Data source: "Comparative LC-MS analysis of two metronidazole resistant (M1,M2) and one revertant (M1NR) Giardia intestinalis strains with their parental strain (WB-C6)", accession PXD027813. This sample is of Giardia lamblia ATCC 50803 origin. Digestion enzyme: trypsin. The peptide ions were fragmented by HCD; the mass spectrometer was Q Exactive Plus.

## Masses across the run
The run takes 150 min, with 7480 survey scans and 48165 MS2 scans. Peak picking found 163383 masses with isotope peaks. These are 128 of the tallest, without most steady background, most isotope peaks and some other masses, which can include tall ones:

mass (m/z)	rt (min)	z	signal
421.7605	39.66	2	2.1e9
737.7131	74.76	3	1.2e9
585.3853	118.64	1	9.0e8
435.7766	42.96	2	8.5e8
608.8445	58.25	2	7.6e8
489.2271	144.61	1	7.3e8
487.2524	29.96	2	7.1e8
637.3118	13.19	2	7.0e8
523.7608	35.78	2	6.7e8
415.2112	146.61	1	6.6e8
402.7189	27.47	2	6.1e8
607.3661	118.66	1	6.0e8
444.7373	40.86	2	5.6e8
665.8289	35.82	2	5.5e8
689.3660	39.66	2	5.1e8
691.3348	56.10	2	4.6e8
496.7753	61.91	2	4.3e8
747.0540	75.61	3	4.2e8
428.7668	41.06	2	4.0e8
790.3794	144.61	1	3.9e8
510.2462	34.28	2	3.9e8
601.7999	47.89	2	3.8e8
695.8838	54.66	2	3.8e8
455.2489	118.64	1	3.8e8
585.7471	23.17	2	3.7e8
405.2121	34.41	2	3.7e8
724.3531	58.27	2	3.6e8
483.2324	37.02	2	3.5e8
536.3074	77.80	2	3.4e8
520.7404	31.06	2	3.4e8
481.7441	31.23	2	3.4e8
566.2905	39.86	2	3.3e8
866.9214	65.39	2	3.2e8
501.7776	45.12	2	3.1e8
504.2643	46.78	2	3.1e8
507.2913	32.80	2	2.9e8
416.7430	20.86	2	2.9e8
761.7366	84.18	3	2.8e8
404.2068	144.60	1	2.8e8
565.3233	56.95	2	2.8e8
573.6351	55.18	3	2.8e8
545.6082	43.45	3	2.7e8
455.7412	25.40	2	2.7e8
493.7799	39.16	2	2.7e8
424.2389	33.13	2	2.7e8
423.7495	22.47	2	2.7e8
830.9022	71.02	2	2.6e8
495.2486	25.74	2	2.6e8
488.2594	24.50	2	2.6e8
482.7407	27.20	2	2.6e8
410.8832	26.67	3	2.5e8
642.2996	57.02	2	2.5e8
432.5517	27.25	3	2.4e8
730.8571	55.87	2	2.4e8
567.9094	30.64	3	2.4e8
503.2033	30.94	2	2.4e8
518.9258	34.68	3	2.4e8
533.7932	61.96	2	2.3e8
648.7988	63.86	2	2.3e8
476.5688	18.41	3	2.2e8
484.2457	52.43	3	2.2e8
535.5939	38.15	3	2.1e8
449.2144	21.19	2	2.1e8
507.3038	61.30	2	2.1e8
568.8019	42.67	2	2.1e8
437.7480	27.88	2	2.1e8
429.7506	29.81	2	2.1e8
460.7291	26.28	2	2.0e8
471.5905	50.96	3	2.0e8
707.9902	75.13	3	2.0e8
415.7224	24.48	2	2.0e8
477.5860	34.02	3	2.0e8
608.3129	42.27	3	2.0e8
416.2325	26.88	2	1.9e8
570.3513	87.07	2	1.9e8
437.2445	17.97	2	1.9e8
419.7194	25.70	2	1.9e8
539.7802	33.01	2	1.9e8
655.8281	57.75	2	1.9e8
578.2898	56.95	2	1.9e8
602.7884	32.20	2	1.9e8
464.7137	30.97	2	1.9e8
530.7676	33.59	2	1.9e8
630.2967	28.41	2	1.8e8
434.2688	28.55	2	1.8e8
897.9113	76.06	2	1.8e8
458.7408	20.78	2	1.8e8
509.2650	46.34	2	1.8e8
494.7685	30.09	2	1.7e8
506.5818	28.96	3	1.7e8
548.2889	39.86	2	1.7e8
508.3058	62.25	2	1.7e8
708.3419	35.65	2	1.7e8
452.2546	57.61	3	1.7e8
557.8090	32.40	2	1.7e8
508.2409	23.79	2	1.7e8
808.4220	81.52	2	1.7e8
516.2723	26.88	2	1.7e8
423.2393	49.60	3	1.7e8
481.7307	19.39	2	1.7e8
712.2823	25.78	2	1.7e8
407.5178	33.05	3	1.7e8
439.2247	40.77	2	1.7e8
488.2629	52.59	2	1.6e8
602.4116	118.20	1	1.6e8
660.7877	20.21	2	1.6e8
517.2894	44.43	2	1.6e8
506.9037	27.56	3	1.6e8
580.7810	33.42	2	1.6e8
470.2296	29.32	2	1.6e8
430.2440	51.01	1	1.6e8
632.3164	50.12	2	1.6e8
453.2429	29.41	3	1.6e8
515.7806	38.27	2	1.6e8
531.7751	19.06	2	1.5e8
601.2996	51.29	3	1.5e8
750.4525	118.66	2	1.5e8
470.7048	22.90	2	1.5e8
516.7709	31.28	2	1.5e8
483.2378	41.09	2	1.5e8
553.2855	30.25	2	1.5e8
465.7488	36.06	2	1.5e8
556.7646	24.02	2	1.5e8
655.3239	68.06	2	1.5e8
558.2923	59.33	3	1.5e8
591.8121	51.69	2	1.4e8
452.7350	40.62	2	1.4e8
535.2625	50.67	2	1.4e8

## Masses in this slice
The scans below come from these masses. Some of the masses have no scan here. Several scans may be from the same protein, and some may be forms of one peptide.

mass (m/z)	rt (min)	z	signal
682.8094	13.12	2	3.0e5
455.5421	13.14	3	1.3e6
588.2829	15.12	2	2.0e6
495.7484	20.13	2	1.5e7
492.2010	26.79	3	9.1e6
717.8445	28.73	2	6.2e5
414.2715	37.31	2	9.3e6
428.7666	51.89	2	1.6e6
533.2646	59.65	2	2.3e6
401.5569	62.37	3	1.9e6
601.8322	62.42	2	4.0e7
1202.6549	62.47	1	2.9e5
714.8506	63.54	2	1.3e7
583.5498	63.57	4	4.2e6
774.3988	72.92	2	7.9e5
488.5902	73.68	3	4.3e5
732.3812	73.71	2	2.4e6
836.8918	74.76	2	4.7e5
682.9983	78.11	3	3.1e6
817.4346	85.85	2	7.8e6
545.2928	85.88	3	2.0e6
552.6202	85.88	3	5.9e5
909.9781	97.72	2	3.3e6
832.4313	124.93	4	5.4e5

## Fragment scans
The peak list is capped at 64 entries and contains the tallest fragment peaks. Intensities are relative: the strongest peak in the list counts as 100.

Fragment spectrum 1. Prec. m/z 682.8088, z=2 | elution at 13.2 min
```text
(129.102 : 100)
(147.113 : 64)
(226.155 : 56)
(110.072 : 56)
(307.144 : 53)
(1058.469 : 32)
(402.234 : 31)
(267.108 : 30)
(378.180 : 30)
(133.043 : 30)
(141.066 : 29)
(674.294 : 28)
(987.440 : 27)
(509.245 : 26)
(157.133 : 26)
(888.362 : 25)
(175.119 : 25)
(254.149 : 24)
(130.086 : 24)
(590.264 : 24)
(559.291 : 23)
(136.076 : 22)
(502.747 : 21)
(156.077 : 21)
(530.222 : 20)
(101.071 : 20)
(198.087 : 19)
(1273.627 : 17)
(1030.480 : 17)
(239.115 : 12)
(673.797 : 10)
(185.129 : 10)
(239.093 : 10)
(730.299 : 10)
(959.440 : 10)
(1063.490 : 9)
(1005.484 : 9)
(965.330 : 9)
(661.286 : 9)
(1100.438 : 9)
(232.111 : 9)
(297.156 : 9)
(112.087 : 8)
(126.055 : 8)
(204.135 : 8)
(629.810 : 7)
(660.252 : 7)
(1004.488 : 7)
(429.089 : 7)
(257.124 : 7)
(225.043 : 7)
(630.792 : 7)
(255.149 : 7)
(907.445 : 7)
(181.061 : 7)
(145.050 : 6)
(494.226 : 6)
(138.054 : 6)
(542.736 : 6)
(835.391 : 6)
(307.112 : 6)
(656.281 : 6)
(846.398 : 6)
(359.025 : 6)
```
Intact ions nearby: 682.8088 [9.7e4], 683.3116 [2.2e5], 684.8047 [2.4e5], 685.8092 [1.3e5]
Top hit: REEDAETGVAC[Carbamidomethyl]K
Confidence in the match: confident
From: Coiled-coil protein (GL50803_00113137, A8B6W9)
Assignments:
129.102 y1-H2O+
147.113 y1+
307.144 y2+
1058.469 b10+
378.180 y3+
133.043 Imm-C(cam)
674.294 prec-NH3++
987.440 b9+
888.362 b8+
130.086 y1-NH3+
530.222 b4+
1030.480 a10+
673.797 prec-H2O++
730.299 b6+
959.440 a9+
112.087 Imm-R-NH3
494.226 b9++
835.391 y8+

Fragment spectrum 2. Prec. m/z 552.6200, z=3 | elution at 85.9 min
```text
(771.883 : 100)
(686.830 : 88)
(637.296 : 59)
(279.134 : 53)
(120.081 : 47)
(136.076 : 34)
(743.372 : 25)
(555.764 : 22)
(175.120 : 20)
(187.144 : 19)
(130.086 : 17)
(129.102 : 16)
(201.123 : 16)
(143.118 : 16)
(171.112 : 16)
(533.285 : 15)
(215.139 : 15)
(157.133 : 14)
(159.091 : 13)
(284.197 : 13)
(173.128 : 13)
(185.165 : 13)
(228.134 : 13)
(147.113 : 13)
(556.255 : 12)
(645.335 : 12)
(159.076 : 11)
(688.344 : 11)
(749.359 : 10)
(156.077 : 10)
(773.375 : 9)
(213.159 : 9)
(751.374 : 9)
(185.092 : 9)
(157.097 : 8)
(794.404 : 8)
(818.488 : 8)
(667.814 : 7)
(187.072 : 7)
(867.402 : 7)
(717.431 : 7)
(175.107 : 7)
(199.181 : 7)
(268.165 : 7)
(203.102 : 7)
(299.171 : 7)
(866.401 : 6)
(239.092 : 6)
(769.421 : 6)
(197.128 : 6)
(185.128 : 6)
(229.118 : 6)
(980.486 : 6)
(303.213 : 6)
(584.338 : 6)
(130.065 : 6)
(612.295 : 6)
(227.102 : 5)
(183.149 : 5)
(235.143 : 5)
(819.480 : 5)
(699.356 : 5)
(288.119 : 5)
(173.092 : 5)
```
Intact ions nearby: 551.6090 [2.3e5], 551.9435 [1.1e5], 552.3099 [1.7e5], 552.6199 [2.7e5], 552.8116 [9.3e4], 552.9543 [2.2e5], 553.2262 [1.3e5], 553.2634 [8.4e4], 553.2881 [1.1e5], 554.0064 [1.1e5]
Top hit: LGIVYPEISEMQVR + a sodium ion in place of a proton (+21.982 Da) (site open)
Confidence in the match: fairly confident
From: Pyruvate, phosphate dikinase (P51776)
Assignments:
771.883 y13++
686.830 y11++
637.296 y10++
136.076 Imm-Y
743.372 y12++
555.764 y9++
175.120 y1+
201.123 internal-IS
143.118 a2+
171.112 b2+
533.285 y4+
284.197 b3+
173.128 internal-IS-CO
185.165 internal-IV-CO
228.134 internal-QV
749.359 y6+
213.159 internal-IV
794.404 b7+

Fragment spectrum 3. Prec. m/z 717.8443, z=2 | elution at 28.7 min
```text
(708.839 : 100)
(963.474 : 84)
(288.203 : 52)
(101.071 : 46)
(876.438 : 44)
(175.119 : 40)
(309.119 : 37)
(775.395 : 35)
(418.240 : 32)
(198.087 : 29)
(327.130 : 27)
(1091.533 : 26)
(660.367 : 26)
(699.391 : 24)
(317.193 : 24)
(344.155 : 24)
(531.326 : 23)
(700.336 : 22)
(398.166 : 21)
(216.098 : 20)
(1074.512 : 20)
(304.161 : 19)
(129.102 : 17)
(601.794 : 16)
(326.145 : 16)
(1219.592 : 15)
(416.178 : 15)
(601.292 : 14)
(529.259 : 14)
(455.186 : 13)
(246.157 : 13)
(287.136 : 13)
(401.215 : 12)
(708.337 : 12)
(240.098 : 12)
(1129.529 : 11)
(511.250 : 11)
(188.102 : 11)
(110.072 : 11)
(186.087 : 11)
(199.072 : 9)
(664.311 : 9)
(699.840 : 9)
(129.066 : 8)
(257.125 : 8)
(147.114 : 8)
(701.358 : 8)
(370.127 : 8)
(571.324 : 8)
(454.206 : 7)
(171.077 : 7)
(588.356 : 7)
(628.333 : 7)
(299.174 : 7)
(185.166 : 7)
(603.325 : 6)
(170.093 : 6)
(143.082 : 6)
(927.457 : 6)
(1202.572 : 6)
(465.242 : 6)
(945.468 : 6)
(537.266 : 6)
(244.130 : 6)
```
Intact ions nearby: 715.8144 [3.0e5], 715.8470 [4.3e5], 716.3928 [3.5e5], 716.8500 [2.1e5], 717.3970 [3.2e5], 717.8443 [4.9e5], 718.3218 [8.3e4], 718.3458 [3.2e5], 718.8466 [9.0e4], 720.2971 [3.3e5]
Top hit: QSQQSTDELTAAR
Confidence in the match: confident
From: Coiled-coil protein (GL50803_00113137, A8B6W9)
Assignments:
708.839 prec-H2O++
963.474 y9+
101.071 a1+
876.438 y8+
175.119 y1+
775.395 y7+
418.240 y4+
198.087 b2-H2O+
327.130 b3-NH3+
1091.533 y10+
660.367 y6+
317.193 y3+
344.155 b3+
531.326 y5+
216.098 b2+
1074.512 y10-NH3+
601.794 y11-H2O++ 13C
326.145 b3-H2O+
1219.592 y11+
601.292 y11-H2O++
455.186 b4-NH3+
246.157 y2+
401.215 y4-NH3+
188.102 a2+
199.072 b2-NH3+
257.125 internal-QQ
454.206 b4-H2O+
143.082 internal-AA
1202.572 y11-NH3+
945.468 y9-H2O+
537.266 y10-H2O++
244.130 internal-TAA

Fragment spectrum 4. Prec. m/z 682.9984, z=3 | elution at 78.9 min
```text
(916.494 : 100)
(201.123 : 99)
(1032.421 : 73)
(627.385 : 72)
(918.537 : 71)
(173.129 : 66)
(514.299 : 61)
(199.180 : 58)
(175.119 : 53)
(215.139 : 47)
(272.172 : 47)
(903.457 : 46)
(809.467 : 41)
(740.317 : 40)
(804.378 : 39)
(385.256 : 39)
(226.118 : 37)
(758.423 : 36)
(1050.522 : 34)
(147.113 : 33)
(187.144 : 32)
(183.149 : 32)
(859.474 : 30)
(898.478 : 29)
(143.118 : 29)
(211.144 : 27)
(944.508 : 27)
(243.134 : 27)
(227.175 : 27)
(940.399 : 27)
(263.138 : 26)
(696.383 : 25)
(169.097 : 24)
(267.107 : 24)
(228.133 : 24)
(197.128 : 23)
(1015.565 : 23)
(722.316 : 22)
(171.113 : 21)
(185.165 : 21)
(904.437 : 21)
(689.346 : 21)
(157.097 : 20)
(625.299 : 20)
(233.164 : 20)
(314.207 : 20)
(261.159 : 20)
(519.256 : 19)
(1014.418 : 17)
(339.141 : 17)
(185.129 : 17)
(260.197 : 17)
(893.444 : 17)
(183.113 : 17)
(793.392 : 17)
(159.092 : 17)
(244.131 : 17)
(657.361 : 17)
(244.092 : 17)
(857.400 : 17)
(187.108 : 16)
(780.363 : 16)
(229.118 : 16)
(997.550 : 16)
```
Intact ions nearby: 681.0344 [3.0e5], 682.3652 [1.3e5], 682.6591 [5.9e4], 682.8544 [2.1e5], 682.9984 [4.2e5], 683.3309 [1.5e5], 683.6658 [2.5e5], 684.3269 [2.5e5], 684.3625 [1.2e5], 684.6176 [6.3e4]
Top hit: EHGTTVDYEVGTMIELPR
Confidence in the match: confident
From: Pyruvate, phosphate dikinase (P51776)
Assignments:
916.494 y8+
1032.421 b9+
627.385 y5+
514.299 y4+
175.119 y1+
272.172 y2+
740.317 b7+
385.256 y3+
758.423 y6+
859.474 y7+
898.478 y8-H2O+
267.107 b2+
1015.565 y9+
722.316 b7-H2O+
625.299 b6+
1014.418 b9-H2O+
997.550 y9-H2O+

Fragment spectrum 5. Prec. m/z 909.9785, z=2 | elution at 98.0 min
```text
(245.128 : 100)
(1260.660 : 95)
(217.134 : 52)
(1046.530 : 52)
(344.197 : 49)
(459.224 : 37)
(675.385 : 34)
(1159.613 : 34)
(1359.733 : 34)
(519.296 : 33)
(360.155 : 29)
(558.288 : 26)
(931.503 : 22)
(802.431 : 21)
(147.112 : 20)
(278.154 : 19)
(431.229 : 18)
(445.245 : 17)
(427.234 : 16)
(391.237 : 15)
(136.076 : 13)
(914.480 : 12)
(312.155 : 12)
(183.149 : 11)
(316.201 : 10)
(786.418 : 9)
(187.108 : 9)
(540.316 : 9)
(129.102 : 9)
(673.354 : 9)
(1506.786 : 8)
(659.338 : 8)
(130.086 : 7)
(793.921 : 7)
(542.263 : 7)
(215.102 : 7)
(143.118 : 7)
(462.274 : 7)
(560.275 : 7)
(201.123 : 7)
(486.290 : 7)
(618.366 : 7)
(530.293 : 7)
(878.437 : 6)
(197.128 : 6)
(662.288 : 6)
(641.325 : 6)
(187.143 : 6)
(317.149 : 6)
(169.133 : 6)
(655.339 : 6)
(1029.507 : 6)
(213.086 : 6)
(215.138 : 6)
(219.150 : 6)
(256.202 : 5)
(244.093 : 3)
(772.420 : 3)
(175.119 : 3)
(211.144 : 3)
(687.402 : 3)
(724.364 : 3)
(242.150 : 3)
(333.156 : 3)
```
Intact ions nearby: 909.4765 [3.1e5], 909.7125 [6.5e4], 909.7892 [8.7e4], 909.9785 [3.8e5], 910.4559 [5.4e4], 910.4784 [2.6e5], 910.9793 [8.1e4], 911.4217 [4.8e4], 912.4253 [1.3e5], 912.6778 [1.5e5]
Top hit: VDPFVTLDQQGVGALMK via the M+1 peak
Confidence in the match: confident
From: Pyruvate, phosphate dikinase (P51776)
Assignments:
245.128 internal-PF
1260.660 y12+
217.134 internal-PF-CO
1046.530 y10+
344.197 internal-PFV
459.224 b4+
675.385 y7+
1159.613 y11+
1359.733 y13+
519.296 y5+
360.155 internal-DPF
558.288 b5+
931.503 y9+
802.431 y15++
147.112 y1+
278.154 y2+
431.229 a4+
445.245 y4-NH3+
391.237 y3+
914.480 y9-NH3+
312.155 b3+
786.418 y8-NH3+
187.108 a2+
129.102 y1-H2O+
673.354 internal-PFVTLD
1506.786 y14+
659.338 b6+
130.086 y1-NH3+
793.921 y15-NH3++
215.102 b2+
462.274 y4+
201.123 internal-VT
618.366 y6+
530.293 a5+
197.128 internal-TL-H2O
641.325 b6-H2O+
187.143 internal-TL-CO
1029.507 y10-NH3+
213.086 internal-DP
215.138 internal-TL
244.093 internal-DQ
772.420 b7+
242.150 internal-GAL

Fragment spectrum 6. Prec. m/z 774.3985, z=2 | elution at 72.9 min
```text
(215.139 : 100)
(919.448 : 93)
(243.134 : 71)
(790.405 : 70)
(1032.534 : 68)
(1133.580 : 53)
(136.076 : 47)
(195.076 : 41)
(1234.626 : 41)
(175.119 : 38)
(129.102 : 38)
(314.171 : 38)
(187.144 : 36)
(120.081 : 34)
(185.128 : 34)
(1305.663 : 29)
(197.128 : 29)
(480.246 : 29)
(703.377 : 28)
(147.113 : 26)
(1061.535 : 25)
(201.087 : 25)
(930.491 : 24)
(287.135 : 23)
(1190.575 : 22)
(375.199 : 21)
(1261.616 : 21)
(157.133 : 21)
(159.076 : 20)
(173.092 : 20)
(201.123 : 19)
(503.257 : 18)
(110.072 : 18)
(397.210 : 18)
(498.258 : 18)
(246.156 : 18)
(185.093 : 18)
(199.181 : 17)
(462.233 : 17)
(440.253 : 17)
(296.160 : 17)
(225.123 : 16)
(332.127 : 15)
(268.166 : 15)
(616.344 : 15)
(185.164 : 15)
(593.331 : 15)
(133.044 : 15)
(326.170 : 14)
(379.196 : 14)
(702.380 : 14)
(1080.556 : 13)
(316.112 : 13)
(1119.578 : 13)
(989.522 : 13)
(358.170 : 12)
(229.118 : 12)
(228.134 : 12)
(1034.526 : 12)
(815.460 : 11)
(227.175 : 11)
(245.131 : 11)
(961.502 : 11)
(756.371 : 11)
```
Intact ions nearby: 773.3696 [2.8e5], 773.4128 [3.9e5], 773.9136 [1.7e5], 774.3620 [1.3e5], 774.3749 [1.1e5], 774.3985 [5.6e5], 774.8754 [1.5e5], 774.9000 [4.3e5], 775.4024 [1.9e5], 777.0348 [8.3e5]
Top hit: ELATTLESSLQEAR
Confidence in the match: confident
From: Coiled-coil protein (GL50803_00113137, A8B6W9)
Assignments:
215.139 a2+
919.448 y8+
243.134 b2+
790.405 y7+
1032.534 y9+
1133.580 y10+
1234.626 y11+
175.119 y1+
314.171 b3+
185.128 internal-LA
1305.663 y12+
703.377 y6+
201.087 internal-EA
375.199 y3+
157.133 internal-LA-CO
173.092 internal-AT
201.123 internal-SL
503.257 y4+
397.210 b4-H2O+
498.258 b5-H2O+
246.156 y2+
296.160 b3-H2O+
225.123 b2-H2O+
616.344 y5+
358.170 y3-NH3+

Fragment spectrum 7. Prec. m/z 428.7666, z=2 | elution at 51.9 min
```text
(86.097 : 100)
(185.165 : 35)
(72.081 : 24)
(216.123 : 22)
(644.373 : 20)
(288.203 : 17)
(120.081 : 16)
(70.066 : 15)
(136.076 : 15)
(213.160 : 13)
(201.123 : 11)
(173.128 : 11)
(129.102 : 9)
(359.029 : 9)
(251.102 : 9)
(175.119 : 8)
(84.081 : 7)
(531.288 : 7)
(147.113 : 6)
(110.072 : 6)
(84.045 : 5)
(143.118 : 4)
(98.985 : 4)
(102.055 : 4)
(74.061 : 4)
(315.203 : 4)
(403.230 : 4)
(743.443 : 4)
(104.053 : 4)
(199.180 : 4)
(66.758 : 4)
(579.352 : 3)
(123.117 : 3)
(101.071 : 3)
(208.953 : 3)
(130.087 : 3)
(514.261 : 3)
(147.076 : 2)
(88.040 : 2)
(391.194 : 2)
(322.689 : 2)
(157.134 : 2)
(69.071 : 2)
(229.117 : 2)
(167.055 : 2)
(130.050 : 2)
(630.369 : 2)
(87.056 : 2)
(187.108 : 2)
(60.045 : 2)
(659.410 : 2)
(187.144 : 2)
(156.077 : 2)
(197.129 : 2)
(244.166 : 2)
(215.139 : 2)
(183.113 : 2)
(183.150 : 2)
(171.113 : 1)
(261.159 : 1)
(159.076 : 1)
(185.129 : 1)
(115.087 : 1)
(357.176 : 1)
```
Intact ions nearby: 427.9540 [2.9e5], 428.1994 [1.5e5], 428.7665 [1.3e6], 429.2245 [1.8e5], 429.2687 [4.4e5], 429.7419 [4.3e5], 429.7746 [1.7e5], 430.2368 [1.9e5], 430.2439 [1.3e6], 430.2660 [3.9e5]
Top hit: LVIQDLR
Confidence in the match: confident
From: Protein DPCD (GL50803_0011246, A8BU72)
Assignments:
86.097 Imm-L/I
185.165 a2+
72.081 Imm-V
644.373 y5+
288.203 y2+
213.160 b2+
201.123 internal-DL-CO
175.119 y1+
531.288 y4+
84.045 Imm-Q-NH3
403.230 y3+
743.443 y6+
101.071 Imm-Q
514.261 y4-NH3+
88.040 Imm-D
322.689 y5++
229.117 internal-DL
357.176 internal-IQD

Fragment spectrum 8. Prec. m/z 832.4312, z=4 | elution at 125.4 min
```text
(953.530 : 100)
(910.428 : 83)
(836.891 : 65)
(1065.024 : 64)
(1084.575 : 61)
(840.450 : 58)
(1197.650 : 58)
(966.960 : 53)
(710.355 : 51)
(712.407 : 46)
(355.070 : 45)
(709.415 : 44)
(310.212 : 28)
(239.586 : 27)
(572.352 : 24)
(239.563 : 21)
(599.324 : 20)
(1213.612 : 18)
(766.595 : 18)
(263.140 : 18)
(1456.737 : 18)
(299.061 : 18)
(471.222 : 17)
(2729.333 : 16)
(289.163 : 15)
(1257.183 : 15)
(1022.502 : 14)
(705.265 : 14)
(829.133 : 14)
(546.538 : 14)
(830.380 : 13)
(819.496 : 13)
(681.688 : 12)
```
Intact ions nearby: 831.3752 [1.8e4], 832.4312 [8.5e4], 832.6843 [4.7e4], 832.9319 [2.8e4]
Top hit: EGVTVKPEIMIPVLFSENEMEIMHALVNR via the M+1 peak
Confidence in the match: fairly confident
From: Pyruvate, phosphate dikinase (P51776)
Assignments:
953.530 b9+
910.428 y15++
836.891 y14++
1065.024 y18++
1084.575 b10+
840.450 b8+
1197.650 b11+
966.960 y16++
710.355 y18+++
709.415 y6+
310.212 internal-IPV
572.352 y5+
599.324 b11++
1213.612 y10+
289.163 y2+

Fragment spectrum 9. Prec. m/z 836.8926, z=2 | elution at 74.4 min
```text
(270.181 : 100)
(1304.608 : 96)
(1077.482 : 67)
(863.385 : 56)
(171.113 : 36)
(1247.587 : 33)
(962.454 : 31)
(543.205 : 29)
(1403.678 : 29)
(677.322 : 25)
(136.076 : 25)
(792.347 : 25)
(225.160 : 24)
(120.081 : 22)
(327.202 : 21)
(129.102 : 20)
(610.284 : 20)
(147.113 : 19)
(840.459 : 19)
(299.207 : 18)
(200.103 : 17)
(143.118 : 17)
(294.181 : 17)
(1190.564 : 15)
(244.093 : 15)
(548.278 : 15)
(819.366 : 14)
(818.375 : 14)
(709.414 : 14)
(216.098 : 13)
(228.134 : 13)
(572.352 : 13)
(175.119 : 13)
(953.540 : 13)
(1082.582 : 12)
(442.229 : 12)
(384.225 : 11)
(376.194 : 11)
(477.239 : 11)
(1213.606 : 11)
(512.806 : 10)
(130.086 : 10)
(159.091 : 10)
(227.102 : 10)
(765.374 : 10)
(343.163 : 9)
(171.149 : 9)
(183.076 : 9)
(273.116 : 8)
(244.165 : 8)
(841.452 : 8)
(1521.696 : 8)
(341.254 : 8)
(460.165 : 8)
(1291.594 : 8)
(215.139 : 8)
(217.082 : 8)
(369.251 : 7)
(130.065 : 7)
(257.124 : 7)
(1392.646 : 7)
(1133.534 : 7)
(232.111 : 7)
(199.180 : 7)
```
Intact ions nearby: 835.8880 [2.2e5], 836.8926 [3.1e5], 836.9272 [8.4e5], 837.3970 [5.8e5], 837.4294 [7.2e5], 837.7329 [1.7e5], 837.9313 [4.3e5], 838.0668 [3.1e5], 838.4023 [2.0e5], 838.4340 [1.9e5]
Top hit: SENEMEIMHALVNR
Confidence in the match: fairly confident
From: Pyruvate, phosphate dikinase (P51776)
Assignments:
840.459 y7+
709.414 y6+
572.352 y5+
175.119 y1+
953.540 y8+
1082.582 y9+
1213.606 y10+
460.165 b4+
217.082 b2+

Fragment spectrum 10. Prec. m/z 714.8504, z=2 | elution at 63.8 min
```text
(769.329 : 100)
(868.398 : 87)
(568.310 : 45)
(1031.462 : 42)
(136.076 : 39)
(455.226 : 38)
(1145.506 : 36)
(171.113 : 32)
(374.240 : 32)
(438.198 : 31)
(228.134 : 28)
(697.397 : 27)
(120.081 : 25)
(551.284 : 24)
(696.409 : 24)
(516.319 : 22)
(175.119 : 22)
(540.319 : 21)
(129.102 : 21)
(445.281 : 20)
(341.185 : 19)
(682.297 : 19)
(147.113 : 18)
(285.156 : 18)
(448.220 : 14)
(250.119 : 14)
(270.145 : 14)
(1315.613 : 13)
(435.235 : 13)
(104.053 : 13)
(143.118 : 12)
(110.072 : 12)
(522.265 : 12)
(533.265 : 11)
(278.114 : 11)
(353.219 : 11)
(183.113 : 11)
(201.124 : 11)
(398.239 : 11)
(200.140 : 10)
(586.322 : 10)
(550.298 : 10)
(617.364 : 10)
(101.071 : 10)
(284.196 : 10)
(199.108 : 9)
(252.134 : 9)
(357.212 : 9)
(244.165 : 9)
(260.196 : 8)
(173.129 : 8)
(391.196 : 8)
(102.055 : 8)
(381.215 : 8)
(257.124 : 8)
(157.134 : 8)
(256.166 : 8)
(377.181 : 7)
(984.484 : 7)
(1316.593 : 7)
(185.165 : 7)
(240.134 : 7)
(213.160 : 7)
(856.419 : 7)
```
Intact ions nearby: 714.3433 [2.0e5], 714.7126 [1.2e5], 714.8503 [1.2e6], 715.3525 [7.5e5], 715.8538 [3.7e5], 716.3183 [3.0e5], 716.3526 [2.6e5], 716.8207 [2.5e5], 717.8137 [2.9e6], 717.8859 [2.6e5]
Top hit: IGLNYVSC[Carbamidomethyl]SPYR
Confidence in the match: confident
From: Pyruvate, phosphate dikinase (P51776)
Assignments:
769.329 y6+
868.398 y7+
1031.462 y8+
136.076 Imm-Y
1145.506 y9+
171.113 b2+
175.119 y1+
682.297 y5+
285.156 internal-GLN
448.220 internal-GLNY
1315.613 y11+
435.235 y3+
143.118 a2+
522.265 y4+
398.239 b4+
284.196 b3+
391.196 internal-LNY
381.215 b4-NH3+
377.181 internal-NYV

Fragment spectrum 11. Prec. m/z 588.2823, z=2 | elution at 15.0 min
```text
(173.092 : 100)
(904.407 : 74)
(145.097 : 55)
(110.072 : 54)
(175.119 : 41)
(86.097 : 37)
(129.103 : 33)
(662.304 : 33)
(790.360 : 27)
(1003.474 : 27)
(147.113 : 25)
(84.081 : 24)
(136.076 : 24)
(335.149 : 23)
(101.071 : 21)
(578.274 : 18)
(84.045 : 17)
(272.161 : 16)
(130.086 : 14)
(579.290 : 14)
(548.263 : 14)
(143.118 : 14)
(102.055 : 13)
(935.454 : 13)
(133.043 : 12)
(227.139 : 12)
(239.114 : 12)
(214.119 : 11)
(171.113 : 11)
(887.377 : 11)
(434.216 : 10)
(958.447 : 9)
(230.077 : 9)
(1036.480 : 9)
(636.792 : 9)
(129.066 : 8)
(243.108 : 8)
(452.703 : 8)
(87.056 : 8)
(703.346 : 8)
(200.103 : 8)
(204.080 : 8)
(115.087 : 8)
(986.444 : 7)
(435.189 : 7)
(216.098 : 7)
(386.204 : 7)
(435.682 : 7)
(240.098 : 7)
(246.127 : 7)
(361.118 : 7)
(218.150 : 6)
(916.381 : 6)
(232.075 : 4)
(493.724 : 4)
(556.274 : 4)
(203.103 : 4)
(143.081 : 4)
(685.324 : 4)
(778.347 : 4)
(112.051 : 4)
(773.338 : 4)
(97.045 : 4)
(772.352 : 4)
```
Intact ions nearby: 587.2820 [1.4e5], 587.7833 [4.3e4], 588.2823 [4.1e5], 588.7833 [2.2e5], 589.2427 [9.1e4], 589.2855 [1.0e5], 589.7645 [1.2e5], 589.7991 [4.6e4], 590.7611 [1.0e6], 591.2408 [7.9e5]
Top hit: TAVNQNNVC[Carbamidomethyl]R
Confidence in the match: confident
From: Protein DPCD (GL50803_0011246, A8BU72)
Assignments:
173.092 b2+
904.407 y7+
145.097 a2+
175.119 y1+
662.304 y5+
790.360 y6+
1003.474 y8+
335.149 y2+
101.071 Imm-Q
84.045 Imm-Q-NH3
272.161 b3+
548.263 y4+
143.118 internal-AV-CO
133.043 Imm-C(cam)
214.119 internal-VN
171.113 internal-AV
887.377 y7-NH3+
434.216 y3+
243.108 internal-NQ
452.703 y7++
87.056 Imm-N
986.444 y8-NH3+
386.204 b4+
493.724 y8-NH3++
773.338 y6-NH3+

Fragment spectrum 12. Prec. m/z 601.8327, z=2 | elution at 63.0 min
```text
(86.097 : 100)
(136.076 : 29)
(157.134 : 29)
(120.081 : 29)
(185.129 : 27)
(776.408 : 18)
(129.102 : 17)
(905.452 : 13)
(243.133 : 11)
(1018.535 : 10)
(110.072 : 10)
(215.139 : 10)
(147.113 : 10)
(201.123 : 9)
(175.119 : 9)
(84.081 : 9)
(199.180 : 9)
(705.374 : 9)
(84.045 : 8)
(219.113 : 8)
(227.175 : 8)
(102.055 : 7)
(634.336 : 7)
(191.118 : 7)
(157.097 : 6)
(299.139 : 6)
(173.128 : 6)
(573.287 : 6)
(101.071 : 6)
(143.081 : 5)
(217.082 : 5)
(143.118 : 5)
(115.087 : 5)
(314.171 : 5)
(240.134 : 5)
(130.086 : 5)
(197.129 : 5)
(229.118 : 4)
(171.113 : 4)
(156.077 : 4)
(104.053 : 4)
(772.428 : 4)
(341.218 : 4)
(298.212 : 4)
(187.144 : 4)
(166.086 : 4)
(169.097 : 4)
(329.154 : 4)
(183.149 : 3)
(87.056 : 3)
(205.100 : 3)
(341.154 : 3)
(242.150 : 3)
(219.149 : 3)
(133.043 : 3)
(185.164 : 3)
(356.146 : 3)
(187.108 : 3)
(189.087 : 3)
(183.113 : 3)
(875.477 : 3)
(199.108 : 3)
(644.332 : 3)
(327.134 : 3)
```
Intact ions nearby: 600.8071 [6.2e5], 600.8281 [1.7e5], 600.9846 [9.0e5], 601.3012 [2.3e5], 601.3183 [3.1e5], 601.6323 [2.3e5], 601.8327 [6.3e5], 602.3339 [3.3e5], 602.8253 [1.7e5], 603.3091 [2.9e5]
Top hit: AILEAAC[Carbamidomethyl]IVSR
Confidence in the match: confident
From: Pyruvate, phosphate dikinase (P51776)
Assignments:
86.097 Imm-L/I
157.134 a2+
185.129 b2+
776.408 y7+
905.452 y8+
1018.535 y9+
175.119 y1+
705.374 y6+
84.045 Imm-E-H2O
102.055 Imm-E
634.336 y5+
314.171 internal-LEA
298.212 b3+
133.043 Imm-C(cam)

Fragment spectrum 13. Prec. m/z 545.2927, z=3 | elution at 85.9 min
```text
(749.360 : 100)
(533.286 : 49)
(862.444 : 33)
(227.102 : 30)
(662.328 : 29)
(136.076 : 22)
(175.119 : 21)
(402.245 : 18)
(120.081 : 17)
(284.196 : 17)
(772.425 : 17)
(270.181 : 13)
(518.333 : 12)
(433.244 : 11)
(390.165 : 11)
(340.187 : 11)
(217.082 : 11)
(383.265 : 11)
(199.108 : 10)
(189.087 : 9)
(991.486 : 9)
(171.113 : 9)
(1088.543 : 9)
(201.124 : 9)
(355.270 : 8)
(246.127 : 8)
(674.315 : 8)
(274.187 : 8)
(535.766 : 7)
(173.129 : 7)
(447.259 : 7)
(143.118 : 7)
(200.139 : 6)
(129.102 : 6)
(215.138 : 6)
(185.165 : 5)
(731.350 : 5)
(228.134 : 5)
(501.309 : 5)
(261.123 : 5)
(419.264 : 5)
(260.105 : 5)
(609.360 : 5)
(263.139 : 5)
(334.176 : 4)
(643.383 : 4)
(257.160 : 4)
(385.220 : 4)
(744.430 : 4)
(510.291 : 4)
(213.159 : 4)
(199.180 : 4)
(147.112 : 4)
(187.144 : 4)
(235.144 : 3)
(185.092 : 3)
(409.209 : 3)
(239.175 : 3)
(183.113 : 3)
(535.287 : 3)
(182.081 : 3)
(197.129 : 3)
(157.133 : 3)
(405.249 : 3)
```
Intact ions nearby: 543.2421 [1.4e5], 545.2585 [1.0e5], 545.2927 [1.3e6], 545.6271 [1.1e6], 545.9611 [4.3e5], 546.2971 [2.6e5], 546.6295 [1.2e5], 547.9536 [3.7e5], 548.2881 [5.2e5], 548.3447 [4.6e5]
Relative to scan 2, the neutral mass is about 21.98 Da lighter. Shared peaks include scan 2's b2+, b3+, y1+, y4+ and y6+. Shifted by that mass: scan 2's b7+ to 772.425.
Top hit: LGIVYPEISEMQVR
Confidence in the match: confident
From: Pyruvate, phosphate dikinase (P51776)
Assignments:
749.360 y6+
533.286 y4+
862.444 y7+
227.102 internal-PE
662.328 y5+
136.076 Imm-Y
175.119 y1+
402.245 y3+
284.196 b3+
772.425 b7+
270.181 internal-GIV
433.244 internal-GIVY
390.165 internal-YPE
340.187 internal-PEI
217.082 internal-SE
383.265 b4+
199.108 internal-PE-CO
189.087 internal-SE-CO
991.486 y8+
171.113 b2+
1088.543 y9+
201.124 internal-IS
355.270 a4+
274.187 y2+
535.766 y9-H2O++
173.129 internal-IS-CO
143.118 a2+
200.139 internal-QV-CO
185.165 internal-IV-CO
731.350 y6-H2O+
228.134 internal-QV
261.123 internal-YP
260.105 internal-MQ
263.139 internal-VY
643.383 b6+
257.160 y2-NH3+
385.220 y3-NH3+
744.430 a7+
213.159 internal-IV
235.144 internal-VY-CO
183.113 internal-IS-H2O

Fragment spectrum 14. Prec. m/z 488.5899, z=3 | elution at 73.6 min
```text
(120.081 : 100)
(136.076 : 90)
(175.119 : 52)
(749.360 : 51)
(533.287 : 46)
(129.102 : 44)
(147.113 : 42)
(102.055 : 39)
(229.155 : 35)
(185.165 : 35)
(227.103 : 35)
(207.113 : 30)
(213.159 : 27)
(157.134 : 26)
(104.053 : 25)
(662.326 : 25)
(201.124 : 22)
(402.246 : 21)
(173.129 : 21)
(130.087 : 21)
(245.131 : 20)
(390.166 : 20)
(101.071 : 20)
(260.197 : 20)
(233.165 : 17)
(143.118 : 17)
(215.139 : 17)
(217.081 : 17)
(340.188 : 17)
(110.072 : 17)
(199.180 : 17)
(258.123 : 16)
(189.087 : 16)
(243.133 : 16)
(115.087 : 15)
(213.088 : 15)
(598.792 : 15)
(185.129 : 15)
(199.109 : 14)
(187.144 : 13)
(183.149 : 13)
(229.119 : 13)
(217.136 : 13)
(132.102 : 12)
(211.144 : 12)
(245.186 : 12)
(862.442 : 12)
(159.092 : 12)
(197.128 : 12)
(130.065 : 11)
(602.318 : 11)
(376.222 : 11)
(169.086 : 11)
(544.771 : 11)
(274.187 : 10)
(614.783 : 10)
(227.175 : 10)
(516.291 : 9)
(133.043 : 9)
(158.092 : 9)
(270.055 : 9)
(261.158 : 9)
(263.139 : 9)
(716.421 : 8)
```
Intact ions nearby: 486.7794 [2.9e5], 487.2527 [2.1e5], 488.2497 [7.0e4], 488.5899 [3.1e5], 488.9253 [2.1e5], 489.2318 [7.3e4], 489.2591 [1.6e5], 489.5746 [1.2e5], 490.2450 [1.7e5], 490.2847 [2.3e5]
Compared with scan 13, this peptide measures about 170.11 Da lighter. Recurring here: that scan's y1+, y2+, y3+, y4+, y5+, y6+ and y7+. Shifted by that mass: that scan's b4+ to 213.159 (b2+ here), b7+ to 602.318 (b5+ here).
Top hit: IVYPEISEMQVR
Confidence in the match: confident
From: Pyruvate, phosphate dikinase (P51776)
Assignments:
136.076 Imm-Y
175.119 y1+
749.360 y6+
533.287 y4+
102.055 Imm-E
185.165 a2+
213.159 b2+
104.053 Imm-M
662.326 y5+
402.246 y3+
390.166 internal-YPE
101.071 Imm-Q
340.188 internal-PEI
862.442 y7+
602.318 b5+
376.222 b3+
544.771 y9++
274.187 y2+
158.092 y1-NH3+

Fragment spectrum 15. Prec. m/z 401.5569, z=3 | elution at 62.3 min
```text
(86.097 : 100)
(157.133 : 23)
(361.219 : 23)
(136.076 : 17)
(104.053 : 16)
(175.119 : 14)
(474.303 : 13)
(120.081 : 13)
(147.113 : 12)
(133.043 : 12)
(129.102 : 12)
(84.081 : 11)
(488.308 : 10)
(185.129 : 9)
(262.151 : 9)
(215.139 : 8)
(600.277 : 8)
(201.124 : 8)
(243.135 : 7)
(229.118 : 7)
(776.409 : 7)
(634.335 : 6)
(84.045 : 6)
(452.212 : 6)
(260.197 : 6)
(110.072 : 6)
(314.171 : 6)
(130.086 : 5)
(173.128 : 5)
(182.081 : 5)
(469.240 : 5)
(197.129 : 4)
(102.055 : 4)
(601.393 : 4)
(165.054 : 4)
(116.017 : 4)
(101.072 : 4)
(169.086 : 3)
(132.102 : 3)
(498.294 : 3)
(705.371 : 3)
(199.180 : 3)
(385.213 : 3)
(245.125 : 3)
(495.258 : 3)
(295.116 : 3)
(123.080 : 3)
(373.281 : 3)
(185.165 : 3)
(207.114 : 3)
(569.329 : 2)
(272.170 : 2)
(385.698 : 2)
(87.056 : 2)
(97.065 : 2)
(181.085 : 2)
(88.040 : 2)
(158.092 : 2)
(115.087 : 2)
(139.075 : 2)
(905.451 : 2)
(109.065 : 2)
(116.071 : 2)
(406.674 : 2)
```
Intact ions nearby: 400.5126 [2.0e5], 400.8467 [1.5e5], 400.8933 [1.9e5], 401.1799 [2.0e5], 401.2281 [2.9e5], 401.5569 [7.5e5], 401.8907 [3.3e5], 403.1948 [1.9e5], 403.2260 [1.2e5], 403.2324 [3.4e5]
The same neutral mass as scan 12, at another charge. Recurring here: that scan's b2+, y1+, y5+, y6+, y7+ and y8+.
Top hit: AILEAAC[Carbamidomethyl]IVSR
Confidence in the match: confident
From: Pyruvate, phosphate dikinase (P51776)
Assignments:
86.097 Imm-L/I
157.133 a2+
361.219 y3+
175.119 y1+
474.303 y4+
133.043 Imm-C(cam)
185.129 b2+
262.151 y2+
215.139 internal-LE-CO
243.135 internal-LE
776.409 y7+
634.335 y5+
84.045 Imm-E-H2O
314.171 internal-LEA
102.055 Imm-E
498.294 b5+
705.371 y6+
245.125 y2-NH3+
569.329 b6+
158.092 y1-NH3+
905.451 y8+

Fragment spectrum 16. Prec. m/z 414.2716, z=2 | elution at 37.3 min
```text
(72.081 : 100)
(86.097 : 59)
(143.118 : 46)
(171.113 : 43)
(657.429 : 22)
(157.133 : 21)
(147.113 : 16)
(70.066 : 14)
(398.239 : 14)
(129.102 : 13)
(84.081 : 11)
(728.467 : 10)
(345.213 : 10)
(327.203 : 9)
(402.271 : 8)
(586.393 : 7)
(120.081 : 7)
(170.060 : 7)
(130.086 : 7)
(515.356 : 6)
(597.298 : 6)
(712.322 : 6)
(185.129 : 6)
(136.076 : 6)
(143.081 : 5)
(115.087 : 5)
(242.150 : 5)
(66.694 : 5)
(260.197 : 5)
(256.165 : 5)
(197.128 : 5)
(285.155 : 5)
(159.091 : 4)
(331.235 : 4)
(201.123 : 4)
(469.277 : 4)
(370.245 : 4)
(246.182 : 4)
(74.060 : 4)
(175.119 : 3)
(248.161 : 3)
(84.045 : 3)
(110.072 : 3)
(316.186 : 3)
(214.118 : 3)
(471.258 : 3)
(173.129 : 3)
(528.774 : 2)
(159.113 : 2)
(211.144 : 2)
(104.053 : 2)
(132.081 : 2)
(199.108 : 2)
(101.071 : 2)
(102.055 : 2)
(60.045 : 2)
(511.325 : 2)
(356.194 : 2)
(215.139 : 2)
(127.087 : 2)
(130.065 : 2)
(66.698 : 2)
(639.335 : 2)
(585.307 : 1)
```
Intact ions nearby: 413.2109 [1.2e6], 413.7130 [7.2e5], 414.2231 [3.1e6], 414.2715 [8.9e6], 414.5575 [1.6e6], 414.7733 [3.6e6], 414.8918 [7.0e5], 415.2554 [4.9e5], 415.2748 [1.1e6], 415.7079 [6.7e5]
Top hit: VAAAIAAIK
Confidence in the match: confident
From: Pyruvate, phosphate dikinase (P51776)
Assignments:
72.081 Imm-V
86.097 Imm-L/I
143.118 a2+
171.113 b2+
657.429 y7+
157.133 internal-AI-CO
147.113 y1+
129.102 y1-H2O+
84.081 Imm-K-NH3
728.467 y8+
327.203 internal-AAAI
402.271 y4+
586.393 y6+
130.086 y1-NH3+
515.356 y5+
185.129 internal-AI
143.081 internal-AA
115.087 internal-AA-CO
242.150 b3+
260.197 y2+
256.165 internal-AAI
331.235 y3+
214.118 internal-AAA

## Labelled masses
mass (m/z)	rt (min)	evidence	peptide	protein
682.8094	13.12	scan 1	REEDAETGVAC[Carbamidomethyl]K	Coiled-coil protein (A8B6W9)
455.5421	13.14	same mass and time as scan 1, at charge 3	REEDAETGVAC[Carbamidomethyl]K	Coiled-coil protein (A8B6W9)
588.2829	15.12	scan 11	TAVNQNNVC[Carbamidomethyl]R	Protein DPCD (A8BU72)
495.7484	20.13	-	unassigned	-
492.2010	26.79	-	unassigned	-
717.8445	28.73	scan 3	QSQQSTDELTAAR	Coiled-coil protein (A8B6W9)
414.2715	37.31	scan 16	VAAAIAAIK	Pyruvate, phosphate dikinase (P51776)
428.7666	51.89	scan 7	LVIQDLR	Protein DPCD (A8BU72)
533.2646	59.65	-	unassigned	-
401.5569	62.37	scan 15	AILEAAC[Carbamidomethyl]IVSR	Pyruvate, phosphate dikinase (P51776)
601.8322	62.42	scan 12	AILEAAC[Carbamidomethyl]IVSR	Pyruvate, phosphate dikinase (P51776)
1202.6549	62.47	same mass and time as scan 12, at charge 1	AILEAAC[Carbamidomethyl]IVSR	Pyruvate, phosphate dikinase (P51776)
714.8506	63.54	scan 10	IGLNYVSC[Carbamidomethyl]SPYR	Pyruvate, phosphate dikinase (P51776)
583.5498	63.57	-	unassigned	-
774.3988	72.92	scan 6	ELATTLESSLQEAR	Coiled-coil protein (A8B6W9)
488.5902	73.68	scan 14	IVYPEISEMQVR	Pyruvate, phosphate dikinase (P51776)
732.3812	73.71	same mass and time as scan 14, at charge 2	IVYPEISEMQVR	Pyruvate, phosphate dikinase (P51776)
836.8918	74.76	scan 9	SENEMEIMHALVNR	Pyruvate, phosphate dikinase (P51776)
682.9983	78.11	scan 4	EHGTTVDYEVGTMIELPR	Pyruvate, phosphate dikinase (P51776)
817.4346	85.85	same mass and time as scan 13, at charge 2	LGIVYPEISEMQVR	Pyruvate, phosphate dikinase (P51776)
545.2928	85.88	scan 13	LGIVYPEISEMQVR	Pyruvate, phosphate dikinase (P51776)
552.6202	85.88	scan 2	LGIVYPEISEMQVR + a sodium ion in place of a proton (+21.982 Da) (site open)	Pyruvate, phosphate dikinase (P51776)
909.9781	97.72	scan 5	VDPFVTLDQQGVGALMK via the M+1 peak	Pyruvate, phosphate dikinase (P51776)
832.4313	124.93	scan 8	EGVTVKPEIMIPVLFSENEMEIMHALVNR via the M+1 peak	Pyruvate, phosphate dikinase (P51776)

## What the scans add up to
- Scans 1, 3 and 6: 3 peptides of Coiled-coil protein (GL50803_00113137, A8B6W9). These scans cover residues 804-815, 909-921 and 1075-1088 of its 1154 residues.
- Scans 2, 4, 5, 8, 9, 10, 12, 13, 14, 15 and 16: 9 peptides of Pyruvate, phosphate dikinase (P51776). These scans cover residues 678-731, 739-756, 805-821, 854-865 and 871-879 of its 884 residues.
- Scans 7 and 11: 2 peptides of Protein DPCD (GL50803_0011246, A8BU72). These scans cover residues 10-19 and 131-137 of its 193 residues.